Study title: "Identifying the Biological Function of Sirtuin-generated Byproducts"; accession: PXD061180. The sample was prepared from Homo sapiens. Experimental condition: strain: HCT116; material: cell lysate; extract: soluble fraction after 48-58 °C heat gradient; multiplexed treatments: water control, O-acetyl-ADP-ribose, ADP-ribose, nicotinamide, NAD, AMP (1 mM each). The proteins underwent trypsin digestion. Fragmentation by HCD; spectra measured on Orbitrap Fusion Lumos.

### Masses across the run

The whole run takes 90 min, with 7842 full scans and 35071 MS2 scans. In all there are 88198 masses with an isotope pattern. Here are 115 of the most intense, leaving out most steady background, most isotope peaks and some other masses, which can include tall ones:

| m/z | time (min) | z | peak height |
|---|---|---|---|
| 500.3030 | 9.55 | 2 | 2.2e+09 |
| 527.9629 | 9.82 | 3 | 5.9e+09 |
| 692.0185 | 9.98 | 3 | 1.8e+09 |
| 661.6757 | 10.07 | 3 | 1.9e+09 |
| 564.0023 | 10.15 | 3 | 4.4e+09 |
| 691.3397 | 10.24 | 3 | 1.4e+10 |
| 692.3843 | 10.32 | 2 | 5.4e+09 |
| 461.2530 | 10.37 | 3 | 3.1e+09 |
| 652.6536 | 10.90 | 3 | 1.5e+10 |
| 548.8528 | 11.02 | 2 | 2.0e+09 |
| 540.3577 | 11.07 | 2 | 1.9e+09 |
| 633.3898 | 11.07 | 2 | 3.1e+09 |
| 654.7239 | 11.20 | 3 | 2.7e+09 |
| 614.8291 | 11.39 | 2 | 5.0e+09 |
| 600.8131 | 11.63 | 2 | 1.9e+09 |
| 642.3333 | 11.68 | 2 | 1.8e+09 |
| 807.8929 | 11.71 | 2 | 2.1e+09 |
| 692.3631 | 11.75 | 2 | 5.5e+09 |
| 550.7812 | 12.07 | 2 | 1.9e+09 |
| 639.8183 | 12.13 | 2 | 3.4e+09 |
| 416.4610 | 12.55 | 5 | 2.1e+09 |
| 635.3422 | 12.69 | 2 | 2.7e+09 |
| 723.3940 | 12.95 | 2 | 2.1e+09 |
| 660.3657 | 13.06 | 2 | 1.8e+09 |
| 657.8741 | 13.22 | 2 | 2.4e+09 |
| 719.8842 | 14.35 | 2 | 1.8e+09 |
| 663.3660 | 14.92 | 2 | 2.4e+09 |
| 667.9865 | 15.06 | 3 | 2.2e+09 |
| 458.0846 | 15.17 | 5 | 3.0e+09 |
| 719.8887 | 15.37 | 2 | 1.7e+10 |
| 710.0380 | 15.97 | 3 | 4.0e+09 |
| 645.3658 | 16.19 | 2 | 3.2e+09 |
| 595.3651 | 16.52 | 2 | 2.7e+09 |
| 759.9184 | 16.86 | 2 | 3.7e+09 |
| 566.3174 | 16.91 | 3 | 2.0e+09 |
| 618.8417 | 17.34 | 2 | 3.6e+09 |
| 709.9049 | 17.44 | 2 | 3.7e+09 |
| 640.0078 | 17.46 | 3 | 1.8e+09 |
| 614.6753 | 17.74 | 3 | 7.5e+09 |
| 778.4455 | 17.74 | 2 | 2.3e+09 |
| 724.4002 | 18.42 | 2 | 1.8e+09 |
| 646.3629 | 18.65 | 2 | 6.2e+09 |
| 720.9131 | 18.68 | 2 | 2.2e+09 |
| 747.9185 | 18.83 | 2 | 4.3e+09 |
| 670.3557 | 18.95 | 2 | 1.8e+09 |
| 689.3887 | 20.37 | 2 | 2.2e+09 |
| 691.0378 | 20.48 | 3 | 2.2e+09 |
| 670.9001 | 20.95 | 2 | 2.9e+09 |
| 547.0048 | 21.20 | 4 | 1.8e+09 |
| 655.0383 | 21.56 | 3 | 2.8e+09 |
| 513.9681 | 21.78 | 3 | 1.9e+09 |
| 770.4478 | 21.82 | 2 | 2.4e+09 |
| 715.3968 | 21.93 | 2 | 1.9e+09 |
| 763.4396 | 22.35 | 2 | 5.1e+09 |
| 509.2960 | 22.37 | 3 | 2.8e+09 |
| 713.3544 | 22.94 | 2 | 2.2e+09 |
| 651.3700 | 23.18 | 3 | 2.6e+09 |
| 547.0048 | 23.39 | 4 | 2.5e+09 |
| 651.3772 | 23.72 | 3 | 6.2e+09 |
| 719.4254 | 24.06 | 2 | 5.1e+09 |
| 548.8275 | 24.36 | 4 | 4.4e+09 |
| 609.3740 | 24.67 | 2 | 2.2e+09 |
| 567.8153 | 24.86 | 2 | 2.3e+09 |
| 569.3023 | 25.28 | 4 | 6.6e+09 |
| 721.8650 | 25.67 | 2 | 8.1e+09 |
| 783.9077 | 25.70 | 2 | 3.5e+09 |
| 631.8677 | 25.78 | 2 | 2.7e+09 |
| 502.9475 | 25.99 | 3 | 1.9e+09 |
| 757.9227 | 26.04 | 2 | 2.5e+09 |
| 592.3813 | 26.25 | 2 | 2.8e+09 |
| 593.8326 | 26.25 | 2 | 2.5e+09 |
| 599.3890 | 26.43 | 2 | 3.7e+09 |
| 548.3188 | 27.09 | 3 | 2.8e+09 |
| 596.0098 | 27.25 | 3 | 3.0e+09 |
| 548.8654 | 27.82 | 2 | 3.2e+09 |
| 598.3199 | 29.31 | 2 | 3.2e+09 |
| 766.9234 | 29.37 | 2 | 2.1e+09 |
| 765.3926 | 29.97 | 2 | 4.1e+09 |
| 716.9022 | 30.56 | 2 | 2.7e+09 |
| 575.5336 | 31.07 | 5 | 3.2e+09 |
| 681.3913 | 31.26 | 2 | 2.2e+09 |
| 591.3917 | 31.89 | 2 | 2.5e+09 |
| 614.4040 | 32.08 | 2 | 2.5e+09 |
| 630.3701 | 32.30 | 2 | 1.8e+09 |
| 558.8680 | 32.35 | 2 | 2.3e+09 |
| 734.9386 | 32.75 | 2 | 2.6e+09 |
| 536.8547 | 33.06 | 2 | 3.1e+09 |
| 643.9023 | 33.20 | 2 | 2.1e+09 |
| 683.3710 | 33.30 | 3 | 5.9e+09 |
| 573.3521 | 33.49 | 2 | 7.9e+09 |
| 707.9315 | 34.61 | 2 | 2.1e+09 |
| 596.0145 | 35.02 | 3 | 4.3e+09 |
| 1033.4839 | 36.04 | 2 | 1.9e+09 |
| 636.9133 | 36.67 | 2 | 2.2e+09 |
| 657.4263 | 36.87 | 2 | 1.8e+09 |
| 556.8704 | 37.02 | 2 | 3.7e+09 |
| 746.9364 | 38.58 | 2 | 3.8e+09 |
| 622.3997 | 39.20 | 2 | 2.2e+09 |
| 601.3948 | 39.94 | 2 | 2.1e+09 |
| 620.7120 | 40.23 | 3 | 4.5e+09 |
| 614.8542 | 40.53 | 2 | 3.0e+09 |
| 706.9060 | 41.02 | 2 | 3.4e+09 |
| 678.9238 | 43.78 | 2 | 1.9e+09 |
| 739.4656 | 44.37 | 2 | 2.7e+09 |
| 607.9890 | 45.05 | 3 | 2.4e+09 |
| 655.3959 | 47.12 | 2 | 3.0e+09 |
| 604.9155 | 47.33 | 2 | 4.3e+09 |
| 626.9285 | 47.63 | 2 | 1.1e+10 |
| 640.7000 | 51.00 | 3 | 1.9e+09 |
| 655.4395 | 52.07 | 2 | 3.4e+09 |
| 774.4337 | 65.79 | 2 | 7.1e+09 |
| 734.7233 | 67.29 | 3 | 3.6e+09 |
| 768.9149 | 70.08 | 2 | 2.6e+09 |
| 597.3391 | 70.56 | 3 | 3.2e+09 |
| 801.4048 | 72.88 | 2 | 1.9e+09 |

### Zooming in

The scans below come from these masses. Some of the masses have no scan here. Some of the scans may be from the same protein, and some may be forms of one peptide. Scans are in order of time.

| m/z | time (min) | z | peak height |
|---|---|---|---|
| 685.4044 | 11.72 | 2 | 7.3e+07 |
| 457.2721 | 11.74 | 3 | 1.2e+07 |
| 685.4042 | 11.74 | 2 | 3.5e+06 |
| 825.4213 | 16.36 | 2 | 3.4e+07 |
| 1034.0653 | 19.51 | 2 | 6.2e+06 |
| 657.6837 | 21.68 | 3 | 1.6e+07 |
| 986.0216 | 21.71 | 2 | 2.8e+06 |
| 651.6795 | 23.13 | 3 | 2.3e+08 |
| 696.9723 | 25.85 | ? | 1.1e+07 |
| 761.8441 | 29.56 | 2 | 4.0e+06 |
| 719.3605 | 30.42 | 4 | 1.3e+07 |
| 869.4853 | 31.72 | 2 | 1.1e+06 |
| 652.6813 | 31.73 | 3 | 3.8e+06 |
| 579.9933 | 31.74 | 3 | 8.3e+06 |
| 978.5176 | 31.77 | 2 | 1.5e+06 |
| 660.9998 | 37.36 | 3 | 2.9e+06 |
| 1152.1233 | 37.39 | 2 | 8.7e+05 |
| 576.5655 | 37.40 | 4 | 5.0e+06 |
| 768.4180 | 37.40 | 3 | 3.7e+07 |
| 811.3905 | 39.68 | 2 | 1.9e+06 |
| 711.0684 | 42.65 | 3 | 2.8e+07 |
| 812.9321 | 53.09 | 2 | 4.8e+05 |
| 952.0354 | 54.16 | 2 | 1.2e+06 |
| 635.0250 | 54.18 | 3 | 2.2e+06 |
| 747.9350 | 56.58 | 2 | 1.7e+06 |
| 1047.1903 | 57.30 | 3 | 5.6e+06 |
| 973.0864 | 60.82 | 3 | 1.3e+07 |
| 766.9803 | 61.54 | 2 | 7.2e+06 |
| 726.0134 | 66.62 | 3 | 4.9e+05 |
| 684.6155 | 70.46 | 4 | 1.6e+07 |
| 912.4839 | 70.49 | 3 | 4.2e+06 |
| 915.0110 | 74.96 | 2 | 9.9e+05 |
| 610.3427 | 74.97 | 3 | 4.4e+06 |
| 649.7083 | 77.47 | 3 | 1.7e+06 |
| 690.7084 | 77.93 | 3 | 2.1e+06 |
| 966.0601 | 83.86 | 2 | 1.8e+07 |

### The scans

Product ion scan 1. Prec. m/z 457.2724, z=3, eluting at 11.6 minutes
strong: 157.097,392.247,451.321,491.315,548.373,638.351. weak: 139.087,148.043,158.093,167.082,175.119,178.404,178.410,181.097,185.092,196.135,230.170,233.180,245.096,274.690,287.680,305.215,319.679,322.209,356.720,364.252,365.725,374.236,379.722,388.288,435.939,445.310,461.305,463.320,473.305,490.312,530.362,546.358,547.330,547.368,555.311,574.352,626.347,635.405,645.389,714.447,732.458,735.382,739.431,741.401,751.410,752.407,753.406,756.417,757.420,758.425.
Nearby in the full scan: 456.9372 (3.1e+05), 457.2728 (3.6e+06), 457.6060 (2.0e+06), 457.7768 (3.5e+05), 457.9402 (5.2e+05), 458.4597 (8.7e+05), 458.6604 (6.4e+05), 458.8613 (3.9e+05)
Putative peptide: (+304.21)-SVM(+15.99)PSPK(+304.21) (confidence 0.99)
Source protein: Tubulin beta-2A chain (TUBB2A, Q13885) (or a close relative)
Interpreted peaks: internal-PS-CO at 157.097 | internal-PS-H2O at 167.082 | internal-PS at 185.092 | internal-M(+15.99)P at 245.096 | y2 2+ at 274.690 | cleaved tag at 305.215 | a1 at 364.252 | b1 at 392.247 | parent-CH4SO 3+ at 435.939 | y1 at 451.321 | a2 at 463.320 | b2-H2O at 473.305 | b2 at 491.315 | y2-H2O at 530.362 | y2 at 548.373 | b3-CH4SO at 574.352 | y3 at 635.405 | b3 at 638.351 | y4-H2O at 714.447 | y4 at 732.458

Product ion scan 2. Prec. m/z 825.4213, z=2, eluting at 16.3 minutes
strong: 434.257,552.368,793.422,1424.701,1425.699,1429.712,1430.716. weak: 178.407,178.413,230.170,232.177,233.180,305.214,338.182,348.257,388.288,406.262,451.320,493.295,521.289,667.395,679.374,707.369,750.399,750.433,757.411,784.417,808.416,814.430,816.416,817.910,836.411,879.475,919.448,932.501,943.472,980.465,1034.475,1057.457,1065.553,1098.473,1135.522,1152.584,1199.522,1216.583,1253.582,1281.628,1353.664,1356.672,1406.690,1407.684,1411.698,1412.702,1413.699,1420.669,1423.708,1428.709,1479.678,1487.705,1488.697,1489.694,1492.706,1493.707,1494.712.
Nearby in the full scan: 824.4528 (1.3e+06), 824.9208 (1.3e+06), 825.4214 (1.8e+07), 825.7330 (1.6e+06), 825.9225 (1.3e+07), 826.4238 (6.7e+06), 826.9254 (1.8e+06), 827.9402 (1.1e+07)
Putative peptide: (+304.21)-ESWEM(+15.99)DTK(+304.21) (confidence 0.99)
Source protein: Peptidyl-prolyl cis-trans isomerase FKBP5 (FKBP5, Q13451)
Interpreted peaks: cleaved tag at 305.214 | a1 at 406.262 | b1 at 434.257 | y1 at 451.320 | a2 at 493.295 | b2 at 521.289 | y2 at 552.368 | y3 at 667.395 | a3 at 679.374 | b3 at 707.369 | y4-CH4SO at 750.433 | parent-CH4SO 2+ at 793.422 | a4 at 808.416 | y4 at 814.430 | parent-H2O 2+ at 816.416 | b4 at 836.411 | y5-CH4SO at 879.475 | b5-CH4SO at 919.448 | y5 at 943.472 | b6-CH4SO at 1034.475 | y6-CH4SO at 1065.553 | b6 at 1098.473 | b7-CH4SO at 1135.522 | y7-CH4SO at 1152.584 | b7 at 1199.522 | y7 at 1216.583

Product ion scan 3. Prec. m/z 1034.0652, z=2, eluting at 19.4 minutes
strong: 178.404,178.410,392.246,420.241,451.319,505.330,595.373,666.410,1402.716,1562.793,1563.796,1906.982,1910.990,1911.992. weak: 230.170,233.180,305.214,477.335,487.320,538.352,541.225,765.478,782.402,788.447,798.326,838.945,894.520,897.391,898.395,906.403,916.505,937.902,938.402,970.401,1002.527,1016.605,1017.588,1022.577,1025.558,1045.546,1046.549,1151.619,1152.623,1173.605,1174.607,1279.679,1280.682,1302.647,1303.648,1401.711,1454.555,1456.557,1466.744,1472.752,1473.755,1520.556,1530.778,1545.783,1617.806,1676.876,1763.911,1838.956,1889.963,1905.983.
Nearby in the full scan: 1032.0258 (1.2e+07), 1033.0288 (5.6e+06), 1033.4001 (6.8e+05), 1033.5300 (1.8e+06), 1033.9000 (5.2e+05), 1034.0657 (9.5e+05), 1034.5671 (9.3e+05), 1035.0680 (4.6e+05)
Putative peptide: (+304.21)-SLPGEQEQEVAGSK(+304.21) (confidence 0.99)
Source protein: Neurogenic locus notch homolog protein 2 (NOTCH2, Q04721)
Interpreted peaks: cleaved tag at 305.214 | b1 at 392.246 | y1 at 451.319 | a2 at 477.335 | b2-H2O at 487.320 | b2 at 505.330 | y2 at 538.352 | internal-PGEQE at 541.225 | y3 at 595.373 | y4 at 666.410 | y5 at 765.478 | b5 at 788.447 | y6 at 894.520 | b6 at 916.505 | y7 at 1022.577 | parent-NH3 2+ at 1025.558 | b7 at 1045.546 | b7 isotope at 1046.549 | y8 at 1151.619 | b8 at 1173.605 | b8 isotope at 1174.607 | y9 at 1279.679 | y9 isotope at 1280.682 | b9 at 1302.647 | b10 at 1401.711 | b11 at 1472.752 | y12-NH3 at 1545.783 | y12 at 1562.793

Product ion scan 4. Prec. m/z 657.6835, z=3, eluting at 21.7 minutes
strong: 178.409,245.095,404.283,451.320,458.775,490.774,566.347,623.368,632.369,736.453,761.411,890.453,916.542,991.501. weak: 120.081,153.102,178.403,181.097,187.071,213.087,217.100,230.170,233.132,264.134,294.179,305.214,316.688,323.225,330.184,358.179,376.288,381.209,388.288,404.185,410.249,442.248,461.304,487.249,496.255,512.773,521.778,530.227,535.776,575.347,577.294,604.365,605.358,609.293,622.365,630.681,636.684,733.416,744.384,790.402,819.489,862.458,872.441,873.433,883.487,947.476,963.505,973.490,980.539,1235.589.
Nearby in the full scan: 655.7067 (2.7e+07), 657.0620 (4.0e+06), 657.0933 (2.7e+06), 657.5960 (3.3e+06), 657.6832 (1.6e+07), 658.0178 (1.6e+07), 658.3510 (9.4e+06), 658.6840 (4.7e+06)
Putative peptide: (+304.21)-VGNGEETPM(+15.99)IGDK(+304.21) (confidence 0.99)
Source protein: Peptidyl-prolyl cis-trans isomerase FKBP5 (FKBP5, Q13451)
Interpreted peaks: internal-GE at 187.071 | internal-PM(+15.99)-CO at 217.100 | internal-PM(+15.99) at 245.095 | cleaved tag at 305.214 | internal-PM(+15.99)I at 358.179 | a1 at 376.288 | b1 at 404.283 | y5-CH4SO 2+ at 410.249 | y5 2+ at 442.248 | y1 at 451.320 | y6-CH4SO 2+ at 458.775 | b2 at 461.304 | y6 2+ at 490.774 | internal-PM(+15.99)IGD at 530.227 | y2 at 566.347 | b3 at 575.347 | y3-H2O at 605.358 | y3 at 623.368 | b4 at 632.369 | a5 at 733.416 | y4 at 736.453 | b5-NH3 at 744.384 | b5 at 761.411 | y5-CH4SO at 819.489 | a6 at 862.458 | b6-H2O at 872.441 | b6-NH3 at 873.433 | y5 at 883.487 | b6 at 890.453 | y6-CH4SO at 916.542 | y6-NH3 at 963.505 | b7-H2O at 973.490 | y6 at 980.539 | b7 at 991.501 | b9 at 1235.589

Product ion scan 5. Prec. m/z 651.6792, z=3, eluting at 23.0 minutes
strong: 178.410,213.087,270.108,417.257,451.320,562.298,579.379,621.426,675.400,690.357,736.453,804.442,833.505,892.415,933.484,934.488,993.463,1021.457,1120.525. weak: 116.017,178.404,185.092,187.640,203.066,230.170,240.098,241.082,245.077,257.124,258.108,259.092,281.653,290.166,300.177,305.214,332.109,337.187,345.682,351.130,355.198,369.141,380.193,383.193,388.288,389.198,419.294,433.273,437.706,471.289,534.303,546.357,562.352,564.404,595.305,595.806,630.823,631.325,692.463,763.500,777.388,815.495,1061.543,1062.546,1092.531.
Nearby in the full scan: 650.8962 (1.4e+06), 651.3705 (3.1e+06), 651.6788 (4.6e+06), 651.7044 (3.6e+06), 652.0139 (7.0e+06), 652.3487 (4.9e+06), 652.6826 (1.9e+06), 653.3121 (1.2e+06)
Putative peptide: (+304.21)-PC(+57.02)QSDEVPDGIK(+304.21) (confidence 0.99)
Source protein: ERO1-like protein alpha (ERO1A, Q96HE7)
Interpreted peaks: internal-PD-CO at 185.092 | internal-SD at 203.066 | internal-PD at 213.087 | internal-DE at 245.077 | internal-PDG at 270.108 | cleaved tag at 305.214 | internal-SDE at 332.109 | internal-PDGI at 383.193 | y5 2+ at 417.257 | y1 at 451.320 | a2 at 534.303 | b2 at 562.298 | y2 at 564.404 | y3 at 621.426 | b3 at 690.357 | y4 at 736.453 | b4 at 777.388 | y5-H2O at 815.495 | y5 at 833.505 | b5 at 892.415 | a6 at 993.463 | b6 at 1021.457 | a7 at 1092.531 | b7 at 1120.525

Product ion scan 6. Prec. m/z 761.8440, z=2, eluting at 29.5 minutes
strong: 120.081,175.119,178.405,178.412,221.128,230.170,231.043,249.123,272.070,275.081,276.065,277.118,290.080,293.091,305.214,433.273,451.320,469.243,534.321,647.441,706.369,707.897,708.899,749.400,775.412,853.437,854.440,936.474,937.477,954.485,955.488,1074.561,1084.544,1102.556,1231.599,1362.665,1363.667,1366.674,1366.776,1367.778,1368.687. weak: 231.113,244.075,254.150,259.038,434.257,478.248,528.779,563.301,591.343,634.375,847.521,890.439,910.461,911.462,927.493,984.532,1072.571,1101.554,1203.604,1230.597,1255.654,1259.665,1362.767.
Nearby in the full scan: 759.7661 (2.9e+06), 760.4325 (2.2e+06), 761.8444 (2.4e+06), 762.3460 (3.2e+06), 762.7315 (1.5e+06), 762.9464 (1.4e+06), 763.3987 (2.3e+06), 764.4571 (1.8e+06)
Putative peptide: (+304.21)-QTGDFTFEC(+57.02)N (confidence 0.99)
Source protein: Neurogenic locus notch homolog protein 2 (NOTCH2, Q04721) (or a close relative)
Interpreted peaks: immonium F at 120.081 | y2-H2O at 275.081 | y2-NH3 at 276.065 | y2 at 293.091 | cleaved tag at 305.214 | b1 at 433.273 | b2 at 534.321 | b3 at 591.343 | b4 at 706.369 | b5 at 853.437 | b5 isotope at 854.440 | b6-H2O at 936.474 | b6 at 954.485 | b7 at 1101.554 | b8 at 1230.597

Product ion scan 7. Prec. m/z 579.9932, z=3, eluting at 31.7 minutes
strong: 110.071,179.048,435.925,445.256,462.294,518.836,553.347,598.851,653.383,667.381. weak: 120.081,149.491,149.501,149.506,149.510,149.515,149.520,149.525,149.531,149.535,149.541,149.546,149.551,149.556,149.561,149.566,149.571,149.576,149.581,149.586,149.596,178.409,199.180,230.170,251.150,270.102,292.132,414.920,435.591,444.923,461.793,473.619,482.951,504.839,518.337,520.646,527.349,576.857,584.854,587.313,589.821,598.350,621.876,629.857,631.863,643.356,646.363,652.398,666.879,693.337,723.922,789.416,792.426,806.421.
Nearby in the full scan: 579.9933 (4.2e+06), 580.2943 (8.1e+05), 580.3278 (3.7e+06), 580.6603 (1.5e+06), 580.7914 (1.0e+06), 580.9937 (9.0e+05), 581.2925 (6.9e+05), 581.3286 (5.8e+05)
Putative peptide: (+304.21)-K(+304.21)GEIC(+57.02)HLLC(+57.02) (confidence 0.95)
Source protein: Peptidyl-prolyl cis-trans isomerase FKBP5 (FKBP5, Q13451)
Interpreted peaks: immonium H at 110.071 | y1 at 179.048 | internal-HL at 251.150 | y2 at 292.132 | b3 2+ at 462.294 | b4 2+ at 518.836 | b5 2+ at 598.851 | b6 2+ at 667.381 | b7 2+ at 723.922

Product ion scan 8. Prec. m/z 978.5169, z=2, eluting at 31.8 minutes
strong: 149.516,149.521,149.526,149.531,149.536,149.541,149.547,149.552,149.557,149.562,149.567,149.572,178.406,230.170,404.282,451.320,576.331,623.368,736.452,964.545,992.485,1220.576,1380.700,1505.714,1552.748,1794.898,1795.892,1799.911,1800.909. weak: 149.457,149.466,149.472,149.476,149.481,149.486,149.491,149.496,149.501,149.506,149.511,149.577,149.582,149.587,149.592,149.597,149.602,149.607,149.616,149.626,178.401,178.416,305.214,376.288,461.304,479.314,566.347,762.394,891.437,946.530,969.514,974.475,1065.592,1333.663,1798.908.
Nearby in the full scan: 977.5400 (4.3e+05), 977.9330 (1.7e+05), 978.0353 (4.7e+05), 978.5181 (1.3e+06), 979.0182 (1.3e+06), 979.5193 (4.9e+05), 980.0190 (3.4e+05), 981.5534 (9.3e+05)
Against scan 4, the neutral mass is about 15.01 Da lighter. The peaks in common include scan 4's b1, b2, y1, y2, y3 and y4. Moved by the same mass: that scan's b9 to 1220.576.
Putative peptide: (+304.21)-VGN(+0.98)GEETPMIGDK(+304.21) (confidence 0.99)
Source protein: Peptidyl-prolyl cis-trans isomerase FKBP5 (FKBP5, Q13451)
Interpreted peaks: cleaved tag at 305.214 | a1 at 376.288 | b1 at 404.282 | y1 at 451.320 | b2 at 461.304 | y2 at 566.347 | b3 at 576.331 | y3 at 623.368 | y4 at 736.452 | b5 at 762.394 | b6 at 891.437 | y6-H2O at 946.530 | y6 at 964.545 | parent-H2O 2+ at 969.514 | b7-H2O at 974.475 | b7 at 992.485 | y7 at 1065.592 | b9 at 1220.576 | b10 at 1333.663 | y10 at 1380.700 | b12 at 1505.714 | y12 at 1552.748

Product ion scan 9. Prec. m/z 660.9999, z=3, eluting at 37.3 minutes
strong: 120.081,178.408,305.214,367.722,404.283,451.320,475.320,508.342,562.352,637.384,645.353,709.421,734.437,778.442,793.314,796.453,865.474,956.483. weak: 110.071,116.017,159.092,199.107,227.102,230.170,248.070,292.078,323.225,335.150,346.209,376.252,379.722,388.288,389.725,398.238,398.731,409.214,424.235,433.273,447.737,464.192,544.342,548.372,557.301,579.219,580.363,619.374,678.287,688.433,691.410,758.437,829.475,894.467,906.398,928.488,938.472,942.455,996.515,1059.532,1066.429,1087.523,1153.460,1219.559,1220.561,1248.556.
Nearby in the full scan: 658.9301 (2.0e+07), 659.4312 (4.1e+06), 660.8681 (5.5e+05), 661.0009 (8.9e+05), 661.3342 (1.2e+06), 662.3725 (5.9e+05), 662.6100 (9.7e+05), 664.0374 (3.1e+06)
Putative peptide: (+304.21)-VASFSC(+57.02)MC(+57.02)PEGK(+304.21) (confidence 0.99)
Source protein: Neurogenic locus notch homolog protein 2 (NOTCH2, Q04721)
Interpreted peaks: immonium F at 120.081 | internal-PE-CO at 199.107 | internal-PE at 227.102 | internal-SC(+57.02) at 248.070 | internal-C(+57.02)M at 292.078 | cleaved tag at 305.214 | y4 2+ at 367.722 | b1 at 404.283 | y5 2+ at 447.737 | y1 at 451.320 | b2 at 475.320 | y2 at 508.342 | b3-H2O at 544.342 | b3 at 562.352 | y3-H2O at 619.374 | y3 at 637.384 | b4-H2O at 691.410 | b4 at 709.421 | y4 at 734.437 | b5-H2O at 778.442 | b5 at 796.453 | y5 at 894.467 | a6 at 928.488 | b6-H2O at 938.472 | b6 at 956.483 | a7 at 1059.532 | b7 at 1087.523

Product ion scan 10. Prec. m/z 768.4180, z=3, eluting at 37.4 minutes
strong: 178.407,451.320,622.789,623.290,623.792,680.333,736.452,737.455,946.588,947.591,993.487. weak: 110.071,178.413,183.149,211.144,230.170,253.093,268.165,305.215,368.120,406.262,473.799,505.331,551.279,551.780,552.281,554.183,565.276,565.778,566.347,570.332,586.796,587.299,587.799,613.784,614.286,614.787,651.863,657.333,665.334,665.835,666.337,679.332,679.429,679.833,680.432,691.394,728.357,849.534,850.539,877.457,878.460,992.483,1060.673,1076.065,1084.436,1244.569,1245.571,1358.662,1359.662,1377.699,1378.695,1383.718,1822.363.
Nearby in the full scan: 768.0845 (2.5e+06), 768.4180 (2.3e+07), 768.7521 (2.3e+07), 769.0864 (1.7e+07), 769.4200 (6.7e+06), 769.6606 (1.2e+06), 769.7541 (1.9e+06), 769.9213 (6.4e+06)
Putative peptide: (+304.21)-TVGEGEDHDIPIGIDK(+304.21) (confidence 0.99)
Source protein: Peptidyl-prolyl cis-trans isomerase FKBP5 (FKBP5, Q13451)
Interpreted peaks: immonium H at 110.071 | internal-PIG at 268.165 | cleaved tag at 305.215 | internal-DHD at 368.120 | b1 at 406.262 | y1 at 451.320 | y6 2+ at 473.799 | b2 at 505.331 | b8 2+ at 565.276 | y2 at 566.347 | b9-H2O 2+ at 613.784 | b9 2+ at 622.789 | b10 2+ at 679.332 | y3 at 679.429 | b4 at 691.394 | y4 at 736.452 | y5 at 849.534 | y5 isotope at 850.539 | b6 at 877.457 | b6 isotope at 878.460 | y6 at 946.588 | b7 at 992.483 | b7 isotope at 993.487 | b9 at 1244.569

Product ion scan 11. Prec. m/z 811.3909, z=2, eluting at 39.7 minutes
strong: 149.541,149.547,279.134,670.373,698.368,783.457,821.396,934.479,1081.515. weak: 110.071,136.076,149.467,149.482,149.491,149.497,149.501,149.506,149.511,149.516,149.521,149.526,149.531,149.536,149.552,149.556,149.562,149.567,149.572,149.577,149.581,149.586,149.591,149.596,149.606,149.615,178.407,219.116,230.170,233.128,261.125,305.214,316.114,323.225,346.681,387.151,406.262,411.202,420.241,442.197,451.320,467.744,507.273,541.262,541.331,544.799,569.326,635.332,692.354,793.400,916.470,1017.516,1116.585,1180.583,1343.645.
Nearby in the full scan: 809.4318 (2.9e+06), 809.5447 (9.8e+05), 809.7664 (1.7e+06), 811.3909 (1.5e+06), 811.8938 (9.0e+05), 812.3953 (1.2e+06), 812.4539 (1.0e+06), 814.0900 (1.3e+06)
Putative peptide: (+304.21)-DSQGELM(+15.99)VYPY (confidence 0.99)
Source protein: Neurogenic locus notch homolog protein 2 (NOTCH2, Q04721)
Interpreted peaks: immonium Y at 136.076 | y2-H2O at 261.125 | y2 at 279.134 | cleaved tag at 305.214 | b1 at 420.241 | y3 at 442.197 | b2 at 507.273 | y4 at 541.262 | b3 at 635.332 | b4 at 692.354 | a5 at 793.400 | b5 at 821.396 | b6-H2O at 916.470 | b6 at 934.479 | b7-CH4SO at 1017.516 | b7 at 1081.515 | b8-CH4SO at 1116.585 | b8 at 1180.583 | b9 at 1343.645

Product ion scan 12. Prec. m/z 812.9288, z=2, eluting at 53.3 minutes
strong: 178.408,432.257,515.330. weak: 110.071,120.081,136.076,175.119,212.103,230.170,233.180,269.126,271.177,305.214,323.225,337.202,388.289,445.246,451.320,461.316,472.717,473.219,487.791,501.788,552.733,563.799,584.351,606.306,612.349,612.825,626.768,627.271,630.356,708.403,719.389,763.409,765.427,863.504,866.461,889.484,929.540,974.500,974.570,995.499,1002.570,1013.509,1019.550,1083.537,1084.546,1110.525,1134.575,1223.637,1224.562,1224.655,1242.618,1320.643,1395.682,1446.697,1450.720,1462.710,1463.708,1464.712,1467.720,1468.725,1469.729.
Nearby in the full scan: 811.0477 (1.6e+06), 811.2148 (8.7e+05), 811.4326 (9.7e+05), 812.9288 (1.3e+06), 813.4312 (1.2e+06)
Putative peptide: (+304.21)-GEDLFEDGGIIR (confidence 0.99)
Source protein: Peptidyl-prolyl cis-trans isomerase FKBP5 (FKBP5, Q13451)
Interpreted peaks: immonium F at 120.081 | y1 at 175.119 | y2-NH3 at 271.177 | cleaved tag at 305.214 | y5 at 515.330 | b3 at 606.306 | y6-H2O at 612.349 | y6 at 630.356 | b4 at 719.389 | b5 at 866.461 | b6 at 995.499 | y9 at 1019.550 | b7 at 1110.525 | y10 at 1134.575 | b9 at 1224.562

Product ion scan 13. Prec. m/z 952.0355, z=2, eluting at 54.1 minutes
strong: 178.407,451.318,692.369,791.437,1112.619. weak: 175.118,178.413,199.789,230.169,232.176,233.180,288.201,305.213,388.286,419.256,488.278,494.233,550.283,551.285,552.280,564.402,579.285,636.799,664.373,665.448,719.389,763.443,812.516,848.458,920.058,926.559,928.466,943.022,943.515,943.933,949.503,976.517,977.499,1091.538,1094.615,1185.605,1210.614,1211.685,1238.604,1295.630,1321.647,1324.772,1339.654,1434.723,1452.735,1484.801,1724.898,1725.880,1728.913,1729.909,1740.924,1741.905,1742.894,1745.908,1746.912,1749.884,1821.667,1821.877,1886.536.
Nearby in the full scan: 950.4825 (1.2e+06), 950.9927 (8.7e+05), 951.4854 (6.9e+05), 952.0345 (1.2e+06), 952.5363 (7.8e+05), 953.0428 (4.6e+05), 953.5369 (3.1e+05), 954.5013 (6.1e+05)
Putative peptide: (+304.21)-NC(+57.02)LVGENFTIK(+304.21) (confidence 0.99)
Source protein: Epithelial discoidin domain-containing receptor 1 (DDR1, Q08345)
Interpreted peaks: cleaved tag at 305.213 | b1 at 419.256 | y1 at 451.318 | a2 at 551.285 | y2 at 564.402 | b2 at 579.285 | a3 at 664.373 | y3 at 665.448 | b3 at 692.369 | a4 at 763.443 | b4 at 791.437 | y4 at 812.516 | b5 at 848.458 | y5 at 926.559 | parent-H2O 2+ at 943.022 | parent-NH3 2+ at 943.515 | a6 at 949.503 | b6 at 977.499 | b7 at 1091.538 | y7-H2O at 1094.615 | y7 at 1112.619 | a8 at 1210.614 | y8 at 1211.685 | b8 at 1238.604 | b9-H2O at 1321.647 | y9 at 1324.772 | b9 at 1339.654 | b10-H2O at 1434.723 | b10 at 1452.735 | y10 at 1484.801

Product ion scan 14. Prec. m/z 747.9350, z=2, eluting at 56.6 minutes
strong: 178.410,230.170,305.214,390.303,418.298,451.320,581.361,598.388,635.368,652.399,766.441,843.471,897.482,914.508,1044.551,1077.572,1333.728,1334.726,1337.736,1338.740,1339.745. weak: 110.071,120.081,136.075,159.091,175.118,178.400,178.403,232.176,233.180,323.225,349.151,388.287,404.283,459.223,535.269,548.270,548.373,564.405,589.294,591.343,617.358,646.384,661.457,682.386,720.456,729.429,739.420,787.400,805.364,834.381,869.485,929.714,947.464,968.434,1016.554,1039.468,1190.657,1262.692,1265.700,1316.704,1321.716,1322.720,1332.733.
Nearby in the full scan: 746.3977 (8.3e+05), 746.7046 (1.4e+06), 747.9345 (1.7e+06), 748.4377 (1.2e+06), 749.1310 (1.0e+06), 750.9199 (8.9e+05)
Putative peptide: (+304.21)-IYANMFK(+304.21) (confidence 0.99)
Source protein: Peptidyl-prolyl cis-trans isomerase FKBP5 (FKBP5, Q13451)
Interpreted peaks: immonium F at 120.081 | immonium Y at 136.075 | cleaved tag at 305.214 | internal-YAN at 349.151 | a1 at 390.303 | b1 at 418.298 | y1 at 451.320 | b2 at 581.361 | y2 at 598.388 | b3 at 652.399 | y3 at 729.429 | parent-NH3 2+ at 739.420 | b4 at 766.441 | y4 at 843.471 | a5 at 869.485 | b5 at 897.482 | y5 at 914.508 | a6 at 1016.554 | b6 at 1044.551 | y6 at 1077.572

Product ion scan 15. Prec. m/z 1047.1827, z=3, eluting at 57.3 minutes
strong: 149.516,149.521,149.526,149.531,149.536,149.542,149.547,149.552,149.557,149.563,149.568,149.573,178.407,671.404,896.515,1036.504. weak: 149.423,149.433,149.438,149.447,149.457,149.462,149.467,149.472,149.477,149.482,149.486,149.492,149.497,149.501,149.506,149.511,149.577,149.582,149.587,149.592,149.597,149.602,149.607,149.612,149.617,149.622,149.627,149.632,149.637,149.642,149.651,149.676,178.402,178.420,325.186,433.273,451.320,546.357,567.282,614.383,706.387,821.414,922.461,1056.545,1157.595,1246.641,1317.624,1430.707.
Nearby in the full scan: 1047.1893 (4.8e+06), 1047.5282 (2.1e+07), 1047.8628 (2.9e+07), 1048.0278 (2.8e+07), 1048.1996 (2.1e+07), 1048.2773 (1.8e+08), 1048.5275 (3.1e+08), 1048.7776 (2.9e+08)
Putative peptide: (+304.21)-GALC(+57.02)DTNPLNGQYIC(+57.02)TC(+57.02)PQGYK(+304.21) via the M+1 peak (confidence 0.98)
Source protein: Neurogenic locus notch homolog protein 2 (NOTCH2, Q04721)
Interpreted peaks: b2 at 433.273 | y1 at 451.320 | b3 at 546.357 | y2 at 614.383 | y3 at 671.404 | b4 at 706.387 | b5 at 821.414 | y5 at 896.515 | b6 at 922.461 | b7 at 1036.504 | y6 at 1056.545 | y7 at 1157.595 | b9 at 1246.641 | y8 at 1317.624 | y9 at 1430.707

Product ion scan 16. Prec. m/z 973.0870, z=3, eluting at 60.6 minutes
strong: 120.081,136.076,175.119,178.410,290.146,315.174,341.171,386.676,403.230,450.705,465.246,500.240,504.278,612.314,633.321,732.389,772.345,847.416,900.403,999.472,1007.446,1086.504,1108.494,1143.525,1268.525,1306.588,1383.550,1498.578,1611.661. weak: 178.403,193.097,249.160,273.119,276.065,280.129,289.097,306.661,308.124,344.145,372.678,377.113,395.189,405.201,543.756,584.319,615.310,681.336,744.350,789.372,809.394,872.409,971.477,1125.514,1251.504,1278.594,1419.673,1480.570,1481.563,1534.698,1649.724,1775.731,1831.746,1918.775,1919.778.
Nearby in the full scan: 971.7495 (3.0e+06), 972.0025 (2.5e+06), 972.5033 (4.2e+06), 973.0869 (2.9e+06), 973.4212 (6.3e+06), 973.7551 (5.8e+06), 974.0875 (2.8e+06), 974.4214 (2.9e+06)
Putative peptide: (+304.21)-C(+57.02)FC(+57.02)QVSGYLDDC(+57.02)TC(+57.02)DVETIDR (confidence 0.99)
Source protein: ERO1-like protein alpha (ERO1A, Q96HE7)
Interpreted peaks: immonium F at 120.081 | immonium Y at 136.076 | y1 at 175.119 | y2-NH3 at 273.119 | internal-DC(+57.02) at 276.065 | internal-C(+57.02)Q at 289.097 | y2 at 290.146 | internal-SGY at 308.124 | internal-LDD at 344.145 | internal-DC(+57.02)T at 377.113 | y3 at 403.230 | b1 at 465.246 | y4 at 504.278 | a2 at 584.319 | b2 at 612.314 | y5-H2O at 615.310 | y5 at 633.321 | y6 at 732.389 | a3 at 744.350 | b3 at 772.345 | y7 at 847.416 | a4 at 872.409 | b4 at 900.403 | a5 at 971.477 | b5 at 999.472 | y8 at 1007.446 | b6 at 1086.504 | y9 at 1108.494 | b7-H2O at 1125.514 | b7 at 1143.525 | y10-NH3 at 1251.504 | y10 at 1268.525 | a8 at 1278.594 | b8 at 1306.588 | y11 at 1383.550 | b9 at 1419.673 | y12-H2O at 1480.570 | y12-NH3 at 1481.563 | y12 at 1498.578 | b10 at 1534.698 | y13 at 1611.661 | b11 at 1649.724 | y15 at 1831.746 | y16 at 1918.775 | y16 isotope at 1919.778

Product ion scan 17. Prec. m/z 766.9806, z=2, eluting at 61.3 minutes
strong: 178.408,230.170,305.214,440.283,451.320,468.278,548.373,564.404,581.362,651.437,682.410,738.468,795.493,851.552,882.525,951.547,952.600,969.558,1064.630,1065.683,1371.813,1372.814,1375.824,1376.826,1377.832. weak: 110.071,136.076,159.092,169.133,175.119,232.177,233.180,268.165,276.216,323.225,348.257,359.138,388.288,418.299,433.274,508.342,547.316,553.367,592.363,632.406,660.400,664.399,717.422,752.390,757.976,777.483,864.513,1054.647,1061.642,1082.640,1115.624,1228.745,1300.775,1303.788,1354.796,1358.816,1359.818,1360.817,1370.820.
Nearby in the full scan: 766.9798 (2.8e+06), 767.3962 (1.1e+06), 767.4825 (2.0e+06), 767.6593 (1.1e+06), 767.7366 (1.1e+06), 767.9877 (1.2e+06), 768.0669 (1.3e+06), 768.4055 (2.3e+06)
Putative peptide: (+304.21)-YLTLSSIK(+304.21) (confidence 0.99)
Source protein: ADP-ribosylation factor-like protein 5B (ARL5B, Q96KC2)
Interpreted peaks: immonium Y at 136.076 | cleaved tag at 305.214 | a1 at 440.283 | y1 at 451.320 | b1 at 468.278 | a2 at 553.367 | y2 at 564.404 | b2 at 581.362 | y3 at 651.437 | b3-H2O at 664.399 | b3 at 682.410 | y4 at 738.468 | parent-H2O 2+ at 757.976 | b4-H2O at 777.483 | b4 at 795.493 | y5 at 851.552 | b5-H2O at 864.513 | b5 at 882.525 | b6-H2O at 951.547 | y6 at 952.600 | b6 at 969.558 | a7 at 1054.647 | b7-H2O at 1064.630 | y7 at 1065.683 | b7 at 1082.640

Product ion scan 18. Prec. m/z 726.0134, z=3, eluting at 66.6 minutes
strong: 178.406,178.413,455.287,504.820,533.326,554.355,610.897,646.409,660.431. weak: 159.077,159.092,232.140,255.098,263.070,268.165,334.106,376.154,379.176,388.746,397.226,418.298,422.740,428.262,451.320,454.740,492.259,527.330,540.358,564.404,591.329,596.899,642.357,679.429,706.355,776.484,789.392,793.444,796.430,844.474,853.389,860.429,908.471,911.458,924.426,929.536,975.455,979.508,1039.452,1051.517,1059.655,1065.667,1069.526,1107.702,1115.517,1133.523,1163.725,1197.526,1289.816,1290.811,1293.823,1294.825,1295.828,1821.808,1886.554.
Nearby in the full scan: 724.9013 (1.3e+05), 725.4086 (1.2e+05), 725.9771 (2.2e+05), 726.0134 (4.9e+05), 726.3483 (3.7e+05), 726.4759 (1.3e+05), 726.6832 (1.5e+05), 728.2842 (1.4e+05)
Putative peptide: (+304.21)-LDLM(+15.99)DAGTDAMDVLM(+31.99)GR (confidence 0.20); or (+304.21)-LDLM(+15.99)DAGTDAM(+31.99)DVLMGR (confidence 0.20); or another sequence or form (confidence 0.60)
Positional isomers that this scan does not fully resolve.
Source protein: Dynamin-1-like protein (DNM1L, O00429), if the peptide is right
Interpreted peaks for the first candidate: y2 at 232.140 | b1 at 418.298 | b2 at 533.326 | b3 at 646.409 | b4 at 793.444 | b5-CH4SO at 844.474 | y7 at 853.389 | b5 at 908.471 | y8 at 924.426 | b6 at 979.508 | y9 at 1039.452 | y11 at 1197.526

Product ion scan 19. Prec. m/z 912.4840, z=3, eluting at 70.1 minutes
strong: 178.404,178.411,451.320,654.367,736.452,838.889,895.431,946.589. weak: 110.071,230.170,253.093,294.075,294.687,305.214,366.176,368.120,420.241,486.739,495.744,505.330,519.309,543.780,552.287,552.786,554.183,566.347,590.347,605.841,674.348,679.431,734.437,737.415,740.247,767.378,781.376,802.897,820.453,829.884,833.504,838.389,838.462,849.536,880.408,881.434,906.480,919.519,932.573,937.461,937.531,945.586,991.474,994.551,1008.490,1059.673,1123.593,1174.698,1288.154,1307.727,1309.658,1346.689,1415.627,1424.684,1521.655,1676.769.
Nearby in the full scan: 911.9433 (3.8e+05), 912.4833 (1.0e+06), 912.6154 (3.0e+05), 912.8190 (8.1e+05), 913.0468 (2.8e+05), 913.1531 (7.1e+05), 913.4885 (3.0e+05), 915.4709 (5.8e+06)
Against scan 10, the neutral mass is about 432.20 Da heavier. Shared peaks include that scan's y1, y2, y3, y4, y5 and y6. Shifted by that mass: that scan's b1 to 838.462 (b5 here), b2 to 937.531 (b6 here), b4 to 1123.593 (b8 here), b6 to 1309.658 (b10 here), b7 to 1424.684 (b11 here).
Putative peptide: (+304.21)-DVAFTVGEGEDHDIPIGIDK(+304.21) (confidence 0.99)
Source protein: Peptidyl-prolyl cis-trans isomerase FKBP5 (FKBP5, Q13451)
Interpreted peaks: immonium H at 110.071 | internal-DH at 253.093 | cleaved tag at 305.214 | internal-HDI at 366.176 | internal-DHD at 368.120 | b1 at 420.241 | y1 at 451.320 | b2 at 519.309 | y2 at 566.347 | b3 at 590.347 | y3 at 679.431 | y4 at 736.452 | b4 at 737.415 | b12 2+ at 781.376 | b5-H2O at 820.453 | b13-H2O 2+ at 829.884 | b5 at 838.462 | b13 2+ at 838.889 | y5 at 849.536 | b14 2+ at 895.431 | parent-H2O 3+ at 906.480 | b6-H2O at 919.519 | b6 at 937.531 | y6 at 946.589 | b7 at 994.551 | y7 at 1059.673 | b8 at 1123.593 | y8 at 1174.698 | b10 at 1309.658 | b11 at 1424.684 | b13 at 1676.769

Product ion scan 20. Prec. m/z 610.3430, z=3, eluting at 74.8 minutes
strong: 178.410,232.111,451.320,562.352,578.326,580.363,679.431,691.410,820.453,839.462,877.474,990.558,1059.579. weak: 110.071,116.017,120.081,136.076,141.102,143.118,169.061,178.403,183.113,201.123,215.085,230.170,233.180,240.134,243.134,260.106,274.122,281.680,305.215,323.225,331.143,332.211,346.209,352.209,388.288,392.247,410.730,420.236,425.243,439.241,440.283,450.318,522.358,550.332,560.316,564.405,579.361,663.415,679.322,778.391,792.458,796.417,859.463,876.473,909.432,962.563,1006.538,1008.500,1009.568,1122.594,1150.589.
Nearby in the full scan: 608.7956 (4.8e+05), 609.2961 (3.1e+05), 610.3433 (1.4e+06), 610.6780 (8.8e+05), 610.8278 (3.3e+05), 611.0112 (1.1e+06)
Putative peptide: (+304.21)-SWLEGLC(+57.02)VEK(+304.21) (confidence 0.99)
Source protein: ERO1-like protein alpha (ERO1A, Q96HE7)
Interpreted peaks: internal-C(+57.02)V-CO at 232.111 | internal-LE at 243.134 | internal-C(+57.02)V at 260.106 | internal-LC(+57.02) at 274.122 | y2-H2O 2+ at 281.680 | cleaved tag at 305.215 | internal-GLC(+57.02) at 331.143 | b1 at 392.247 | y4 2+ at 420.236 | y1 at 451.320 | a2 at 550.332 | b2-H2O at 560.316 | y2-H2O at 562.352 | b2 at 578.326 | y2 at 580.363 | a3 at 663.415 | y3 at 679.431 | b3 at 691.410 | a4 at 792.458 | b4 at 820.453 | y4 at 839.462 | b5-H2O at 859.463 | b5 at 877.474 | a6 at 962.563 | b6 at 990.558 | y6 at 1009.568 | a7 at 1122.594 | b7 at 1150.589

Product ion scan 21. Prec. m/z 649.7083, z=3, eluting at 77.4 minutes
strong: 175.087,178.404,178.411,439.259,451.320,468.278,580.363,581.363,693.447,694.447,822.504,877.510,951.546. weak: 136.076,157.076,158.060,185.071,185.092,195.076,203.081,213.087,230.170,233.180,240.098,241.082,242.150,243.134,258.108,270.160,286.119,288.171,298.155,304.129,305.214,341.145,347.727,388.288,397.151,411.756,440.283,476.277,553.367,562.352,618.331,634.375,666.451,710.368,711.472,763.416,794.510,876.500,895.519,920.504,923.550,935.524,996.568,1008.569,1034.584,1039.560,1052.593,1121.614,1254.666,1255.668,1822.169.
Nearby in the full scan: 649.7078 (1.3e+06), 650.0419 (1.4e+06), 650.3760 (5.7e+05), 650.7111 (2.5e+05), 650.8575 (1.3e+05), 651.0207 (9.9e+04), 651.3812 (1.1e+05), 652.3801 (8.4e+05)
Putative peptide: (+304.21)-YLLQETW(+15.99)LEK(+304.21) (confidence 0.90)
Source protein: ERO1-like protein alpha (ERO1A, Q96HE7)
Interpreted peaks: immonium Y at 136.076 | internal-QE-H2O at 240.098 | internal-LQ at 242.150 | internal-LE at 243.134 | internal-QE at 258.108 | internal-TW(+15.99)-H2O at 286.119 | internal-TW(+15.99) at 304.129 | cleaved tag at 305.214 | y4-H2O 2+ at 439.259 | a1 at 440.283 | y1 at 451.320 | b1 at 468.278 | a2 at 553.367 | y2-H2O at 562.352 | y2 at 580.363 | b2 at 581.363 | y7-H2O 2+ at 618.331 | a3 at 666.451 | y3 at 693.447 | b3 at 694.447 | a4 at 794.510 | b4 at 822.504 | y4-H2O at 877.510 | y4 at 895.519 | a5 at 923.550 | b5 at 951.546 | y5 at 996.568 | b6-H2O at 1034.584 | b6 at 1052.593 | b7 at 1254.666 | b7 isotope at 1255.668

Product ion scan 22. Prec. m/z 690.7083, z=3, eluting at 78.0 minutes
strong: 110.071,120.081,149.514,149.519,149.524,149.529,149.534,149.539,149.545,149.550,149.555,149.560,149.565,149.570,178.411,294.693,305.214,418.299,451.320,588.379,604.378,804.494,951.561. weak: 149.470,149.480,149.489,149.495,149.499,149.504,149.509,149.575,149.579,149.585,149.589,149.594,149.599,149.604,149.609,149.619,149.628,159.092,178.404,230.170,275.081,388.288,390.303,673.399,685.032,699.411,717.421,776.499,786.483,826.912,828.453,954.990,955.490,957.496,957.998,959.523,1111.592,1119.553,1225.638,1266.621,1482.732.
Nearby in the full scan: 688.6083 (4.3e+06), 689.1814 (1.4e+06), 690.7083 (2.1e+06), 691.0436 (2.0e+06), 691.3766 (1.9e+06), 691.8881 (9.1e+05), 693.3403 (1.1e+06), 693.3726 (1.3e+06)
Putative peptide: (+304.21)-LWSLFC(+57.02)NQEHK(+304.21) (confidence 0.99)
Source protein: ADP-ribosylation factor-like protein 5B (ARL5B, Q96KC2)
Interpreted peaks: immonium H at 110.071 | immonium F at 120.081 | immonium W at 159.092 | y2 2+ at 294.693 | cleaved tag at 305.214 | a1 at 390.303 | b1 at 418.299 | y1 at 451.320 | y2 at 588.379 | b2 at 604.378 | b3-H2O at 673.399 | parent-NH3 3+ at 685.032 | y3-H2O at 699.411 | y3 at 717.421 | a4 at 776.499 | b4-H2O at 786.483 | b4 at 804.494 | y10 2+ at 826.912 | y4-NH3 at 828.453 | b5 at 951.561 | y5 at 959.523 | b6 at 1111.592 | y6 at 1119.553 | b7 at 1225.638 | y7 at 1266.621 | b9 at 1482.732

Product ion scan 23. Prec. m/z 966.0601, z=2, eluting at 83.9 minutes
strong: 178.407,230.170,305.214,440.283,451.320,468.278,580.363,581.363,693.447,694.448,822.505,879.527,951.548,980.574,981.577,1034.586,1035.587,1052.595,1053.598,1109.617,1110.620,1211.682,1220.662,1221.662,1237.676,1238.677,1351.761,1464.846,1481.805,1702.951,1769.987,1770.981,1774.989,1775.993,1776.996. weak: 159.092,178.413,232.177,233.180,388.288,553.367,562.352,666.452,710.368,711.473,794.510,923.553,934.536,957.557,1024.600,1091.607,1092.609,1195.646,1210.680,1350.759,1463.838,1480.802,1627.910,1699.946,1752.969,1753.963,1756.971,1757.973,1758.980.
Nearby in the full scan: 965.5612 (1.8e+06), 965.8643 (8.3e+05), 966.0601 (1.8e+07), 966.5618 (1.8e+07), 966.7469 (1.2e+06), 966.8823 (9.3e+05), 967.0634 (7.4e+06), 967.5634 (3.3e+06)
Relative to scan 21, the neutral mass is about 16.00 Da lighter. Shared peaks include scan 21's b2, b3, b4, b5, b6, y1, y2 and y3. Moved by the same mass: scan 21's b7 to 1238.677, y4 to 879.527, y5 to 980.574.
Putative peptide: (+304.21)-YLLQETWLEK(+304.21) (confidence 0.99)
Source protein: ERO1-like protein alpha (ERO1A, Q96HE7)
Interpreted peaks: immonium W at 159.092 | cleaved tag at 305.214 | a1 at 440.283 | y1 at 451.320 | b1 at 468.278 | a2 at 553.367 | y2-H2O at 562.352 | y2 at 580.363 | b2 at 581.363 | a3 at 666.452 | y3 at 693.447 | b3 at 694.448 | a4 at 794.510 | b4 at 822.505 | y4 at 879.527 | a5 at 923.553 | b5 at 951.548 | parent-NH3 2+ at 957.557 | y5 at 980.574 | y5 isotope at 981.577 | a6 at 1024.600 | b6-H2O at 1034.586 | b6-H2O isotope at 1035.587 | b6 at 1052.595 | b6 isotope at 1053.598 | y6-H2O at 1091.607 | y6-H2O isotope at 1092.609 | y6 at 1109.617 | y6 isotope at 1110.620 | a7 at 1210.680 | b7-H2O at 1220.662 | b7-H2O isotope at 1221.662 | y7 at 1237.676 | b7 at 1238.677 | y8 at 1350.759 | b8 at 1351.761 | y9 at 1463.838 | b9 at 1480.802

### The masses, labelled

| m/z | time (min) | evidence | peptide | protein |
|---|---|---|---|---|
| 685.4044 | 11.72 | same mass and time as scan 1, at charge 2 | (+304.21)-SVM(+15.99)PSPK(+304.21) | TUBB2A (or a close relative) |
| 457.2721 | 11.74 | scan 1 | (+304.21)-SVM(+15.99)PSPK(+304.21) | TUBB2A (or a close relative) |
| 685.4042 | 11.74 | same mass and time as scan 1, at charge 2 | (+304.21)-SVM(+15.99)PSPK(+304.21) | TUBB2A (or a close relative) |
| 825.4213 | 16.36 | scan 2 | (+304.21)-ESWEM(+15.99)DTK(+304.21) | FKBP5 |
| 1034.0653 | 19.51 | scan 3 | (+304.21)-SLPGEQEQEVAGSK(+304.21) | NOTCH2 |
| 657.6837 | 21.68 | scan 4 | (+304.21)-VGNGEETPM(+15.99)IGDK(+304.21) | FKBP5 |
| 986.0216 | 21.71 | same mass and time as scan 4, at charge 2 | (+304.21)-VGNGEETPM(+15.99)IGDK(+304.21) | FKBP5 |
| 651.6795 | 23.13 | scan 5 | (+304.21)-PC(+57.02)QSDEVPDGIK(+304.21) | ERO1A |
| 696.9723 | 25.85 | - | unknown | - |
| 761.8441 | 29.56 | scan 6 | (+304.21)-QTGDFTFEC(+57.02)N | NOTCH2 (or a close relative) |
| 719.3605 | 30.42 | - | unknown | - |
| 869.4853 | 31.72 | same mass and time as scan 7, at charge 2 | (+304.21)-K(+304.21)GEIC(+57.02)HLLC(+57.02) | FKBP5 |
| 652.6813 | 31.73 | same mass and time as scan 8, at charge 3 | (+304.21)-VGN(+0.98)GEETPMIGDK(+304.21) | FKBP5 |
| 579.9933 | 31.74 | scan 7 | (+304.21)-K(+304.21)GEIC(+57.02)HLLC(+57.02) | FKBP5 |
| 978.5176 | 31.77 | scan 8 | (+304.21)-VGN(+0.98)GEETPMIGDK(+304.21) | FKBP5 |
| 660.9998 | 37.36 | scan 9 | (+304.21)-VASFSC(+57.02)MC(+57.02)PEGK(+304.21) | NOTCH2 |
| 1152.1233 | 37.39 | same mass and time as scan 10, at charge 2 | (+304.21)-TVGEGEDHDIPIGIDK(+304.21) | FKBP5 |
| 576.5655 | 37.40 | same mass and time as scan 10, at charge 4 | (+304.21)-TVGEGEDHDIPIGIDK(+304.21) | FKBP5 |
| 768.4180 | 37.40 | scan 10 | (+304.21)-TVGEGEDHDIPIGIDK(+304.21) | FKBP5 |
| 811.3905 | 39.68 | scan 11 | (+304.21)-DSQGELM(+15.99)VYPY | NOTCH2 |
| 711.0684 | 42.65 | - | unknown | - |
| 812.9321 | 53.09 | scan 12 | (+304.21)-GEDLFEDGGIIR | FKBP5 |
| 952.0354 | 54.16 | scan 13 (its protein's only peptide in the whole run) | (+304.21)-NC(+57.02)LVGENFTIK(+304.21) | DDR1 (rests on one peptide) |
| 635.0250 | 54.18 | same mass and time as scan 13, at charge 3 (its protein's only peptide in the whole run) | (+304.21)-NC(+57.02)LVGENFTIK(+304.21) | DDR1 (rests on one peptide) |
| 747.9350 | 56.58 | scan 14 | (+304.21)-IYANMFK(+304.21) | FKBP5 |
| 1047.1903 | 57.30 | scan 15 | (+304.21)-GALC(+57.02)DTNPLNGQYIC(+57.02)TC(+57.02)PQGYK(+304.21) via the M+1 peak | NOTCH2 |
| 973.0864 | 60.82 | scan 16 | (+304.21)-C(+57.02)FC(+57.02)QVSGYLDDC(+57.02)TC(+57.02)DVETIDR | ERO1A |
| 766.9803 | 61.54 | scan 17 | (+304.21)-YLTLSSIK(+304.21) | ARL5B |
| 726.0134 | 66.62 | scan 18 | (+304.21)-LDLM(+15.99)DAGTDAMDVLM(+31.99)GR (only a guess) | DNM1L, if the peptide is right |
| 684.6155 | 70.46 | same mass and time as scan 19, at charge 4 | (+304.21)-DVAFTVGEGEDHDIPIGIDK(+304.21) | FKBP5 |
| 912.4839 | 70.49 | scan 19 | (+304.21)-DVAFTVGEGEDHDIPIGIDK(+304.21) | FKBP5 |
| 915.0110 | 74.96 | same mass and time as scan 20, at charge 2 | (+304.21)-SWLEGLC(+57.02)VEK(+304.21) | ERO1A |
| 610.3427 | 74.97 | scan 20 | (+304.21)-SWLEGLC(+57.02)VEK(+304.21) | ERO1A |
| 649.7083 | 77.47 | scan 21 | (+304.21)-YLLQETW(+15.99)LEK(+304.21) | ERO1A |
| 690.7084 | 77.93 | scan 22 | (+304.21)-LWSLFC(+57.02)NQEHK(+304.21) | ARL5B |
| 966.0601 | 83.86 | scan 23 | (+304.21)-YLLQETWLEK(+304.21) | ERO1A |

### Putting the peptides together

- Scans 2, 4, 7, 8, 10, 12, 14 and 19: 7 peptides of Peptidyl-prolyl cis-trans isomerase FKBP5 (FKBP5, Q13451). These scans cover residues 40-52, 99-107, 139-150, 185-204, 255-262 and 408-414 of its 457 residues.
- Scans 3, 6, 9, 11 and 15: 5 peptides of Neurogenic locus notch homolog protein 2 (NOTCH2, Q04721). These scans cover residues 238-247, 357-368, 387-408, 1582-1592 and 1609-1622 of its 2471 residues. 1 of the peptides could also come from a close relative.
- Scans 5, 16, 20, 21 and 23: 4 peptides of ERO1-like protein alpha (ERO1A, Q96HE7). These scans cover residues 35-55, 103-114, 235-244 and 266-275 of its 468 residues.
- Scans 17 and 22: 2 peptides of ADP-ribosylation factor-like protein 5B (ARL5B, Q96KC2). These scans cover residues 8-18 and 141-148 of its 179 residues.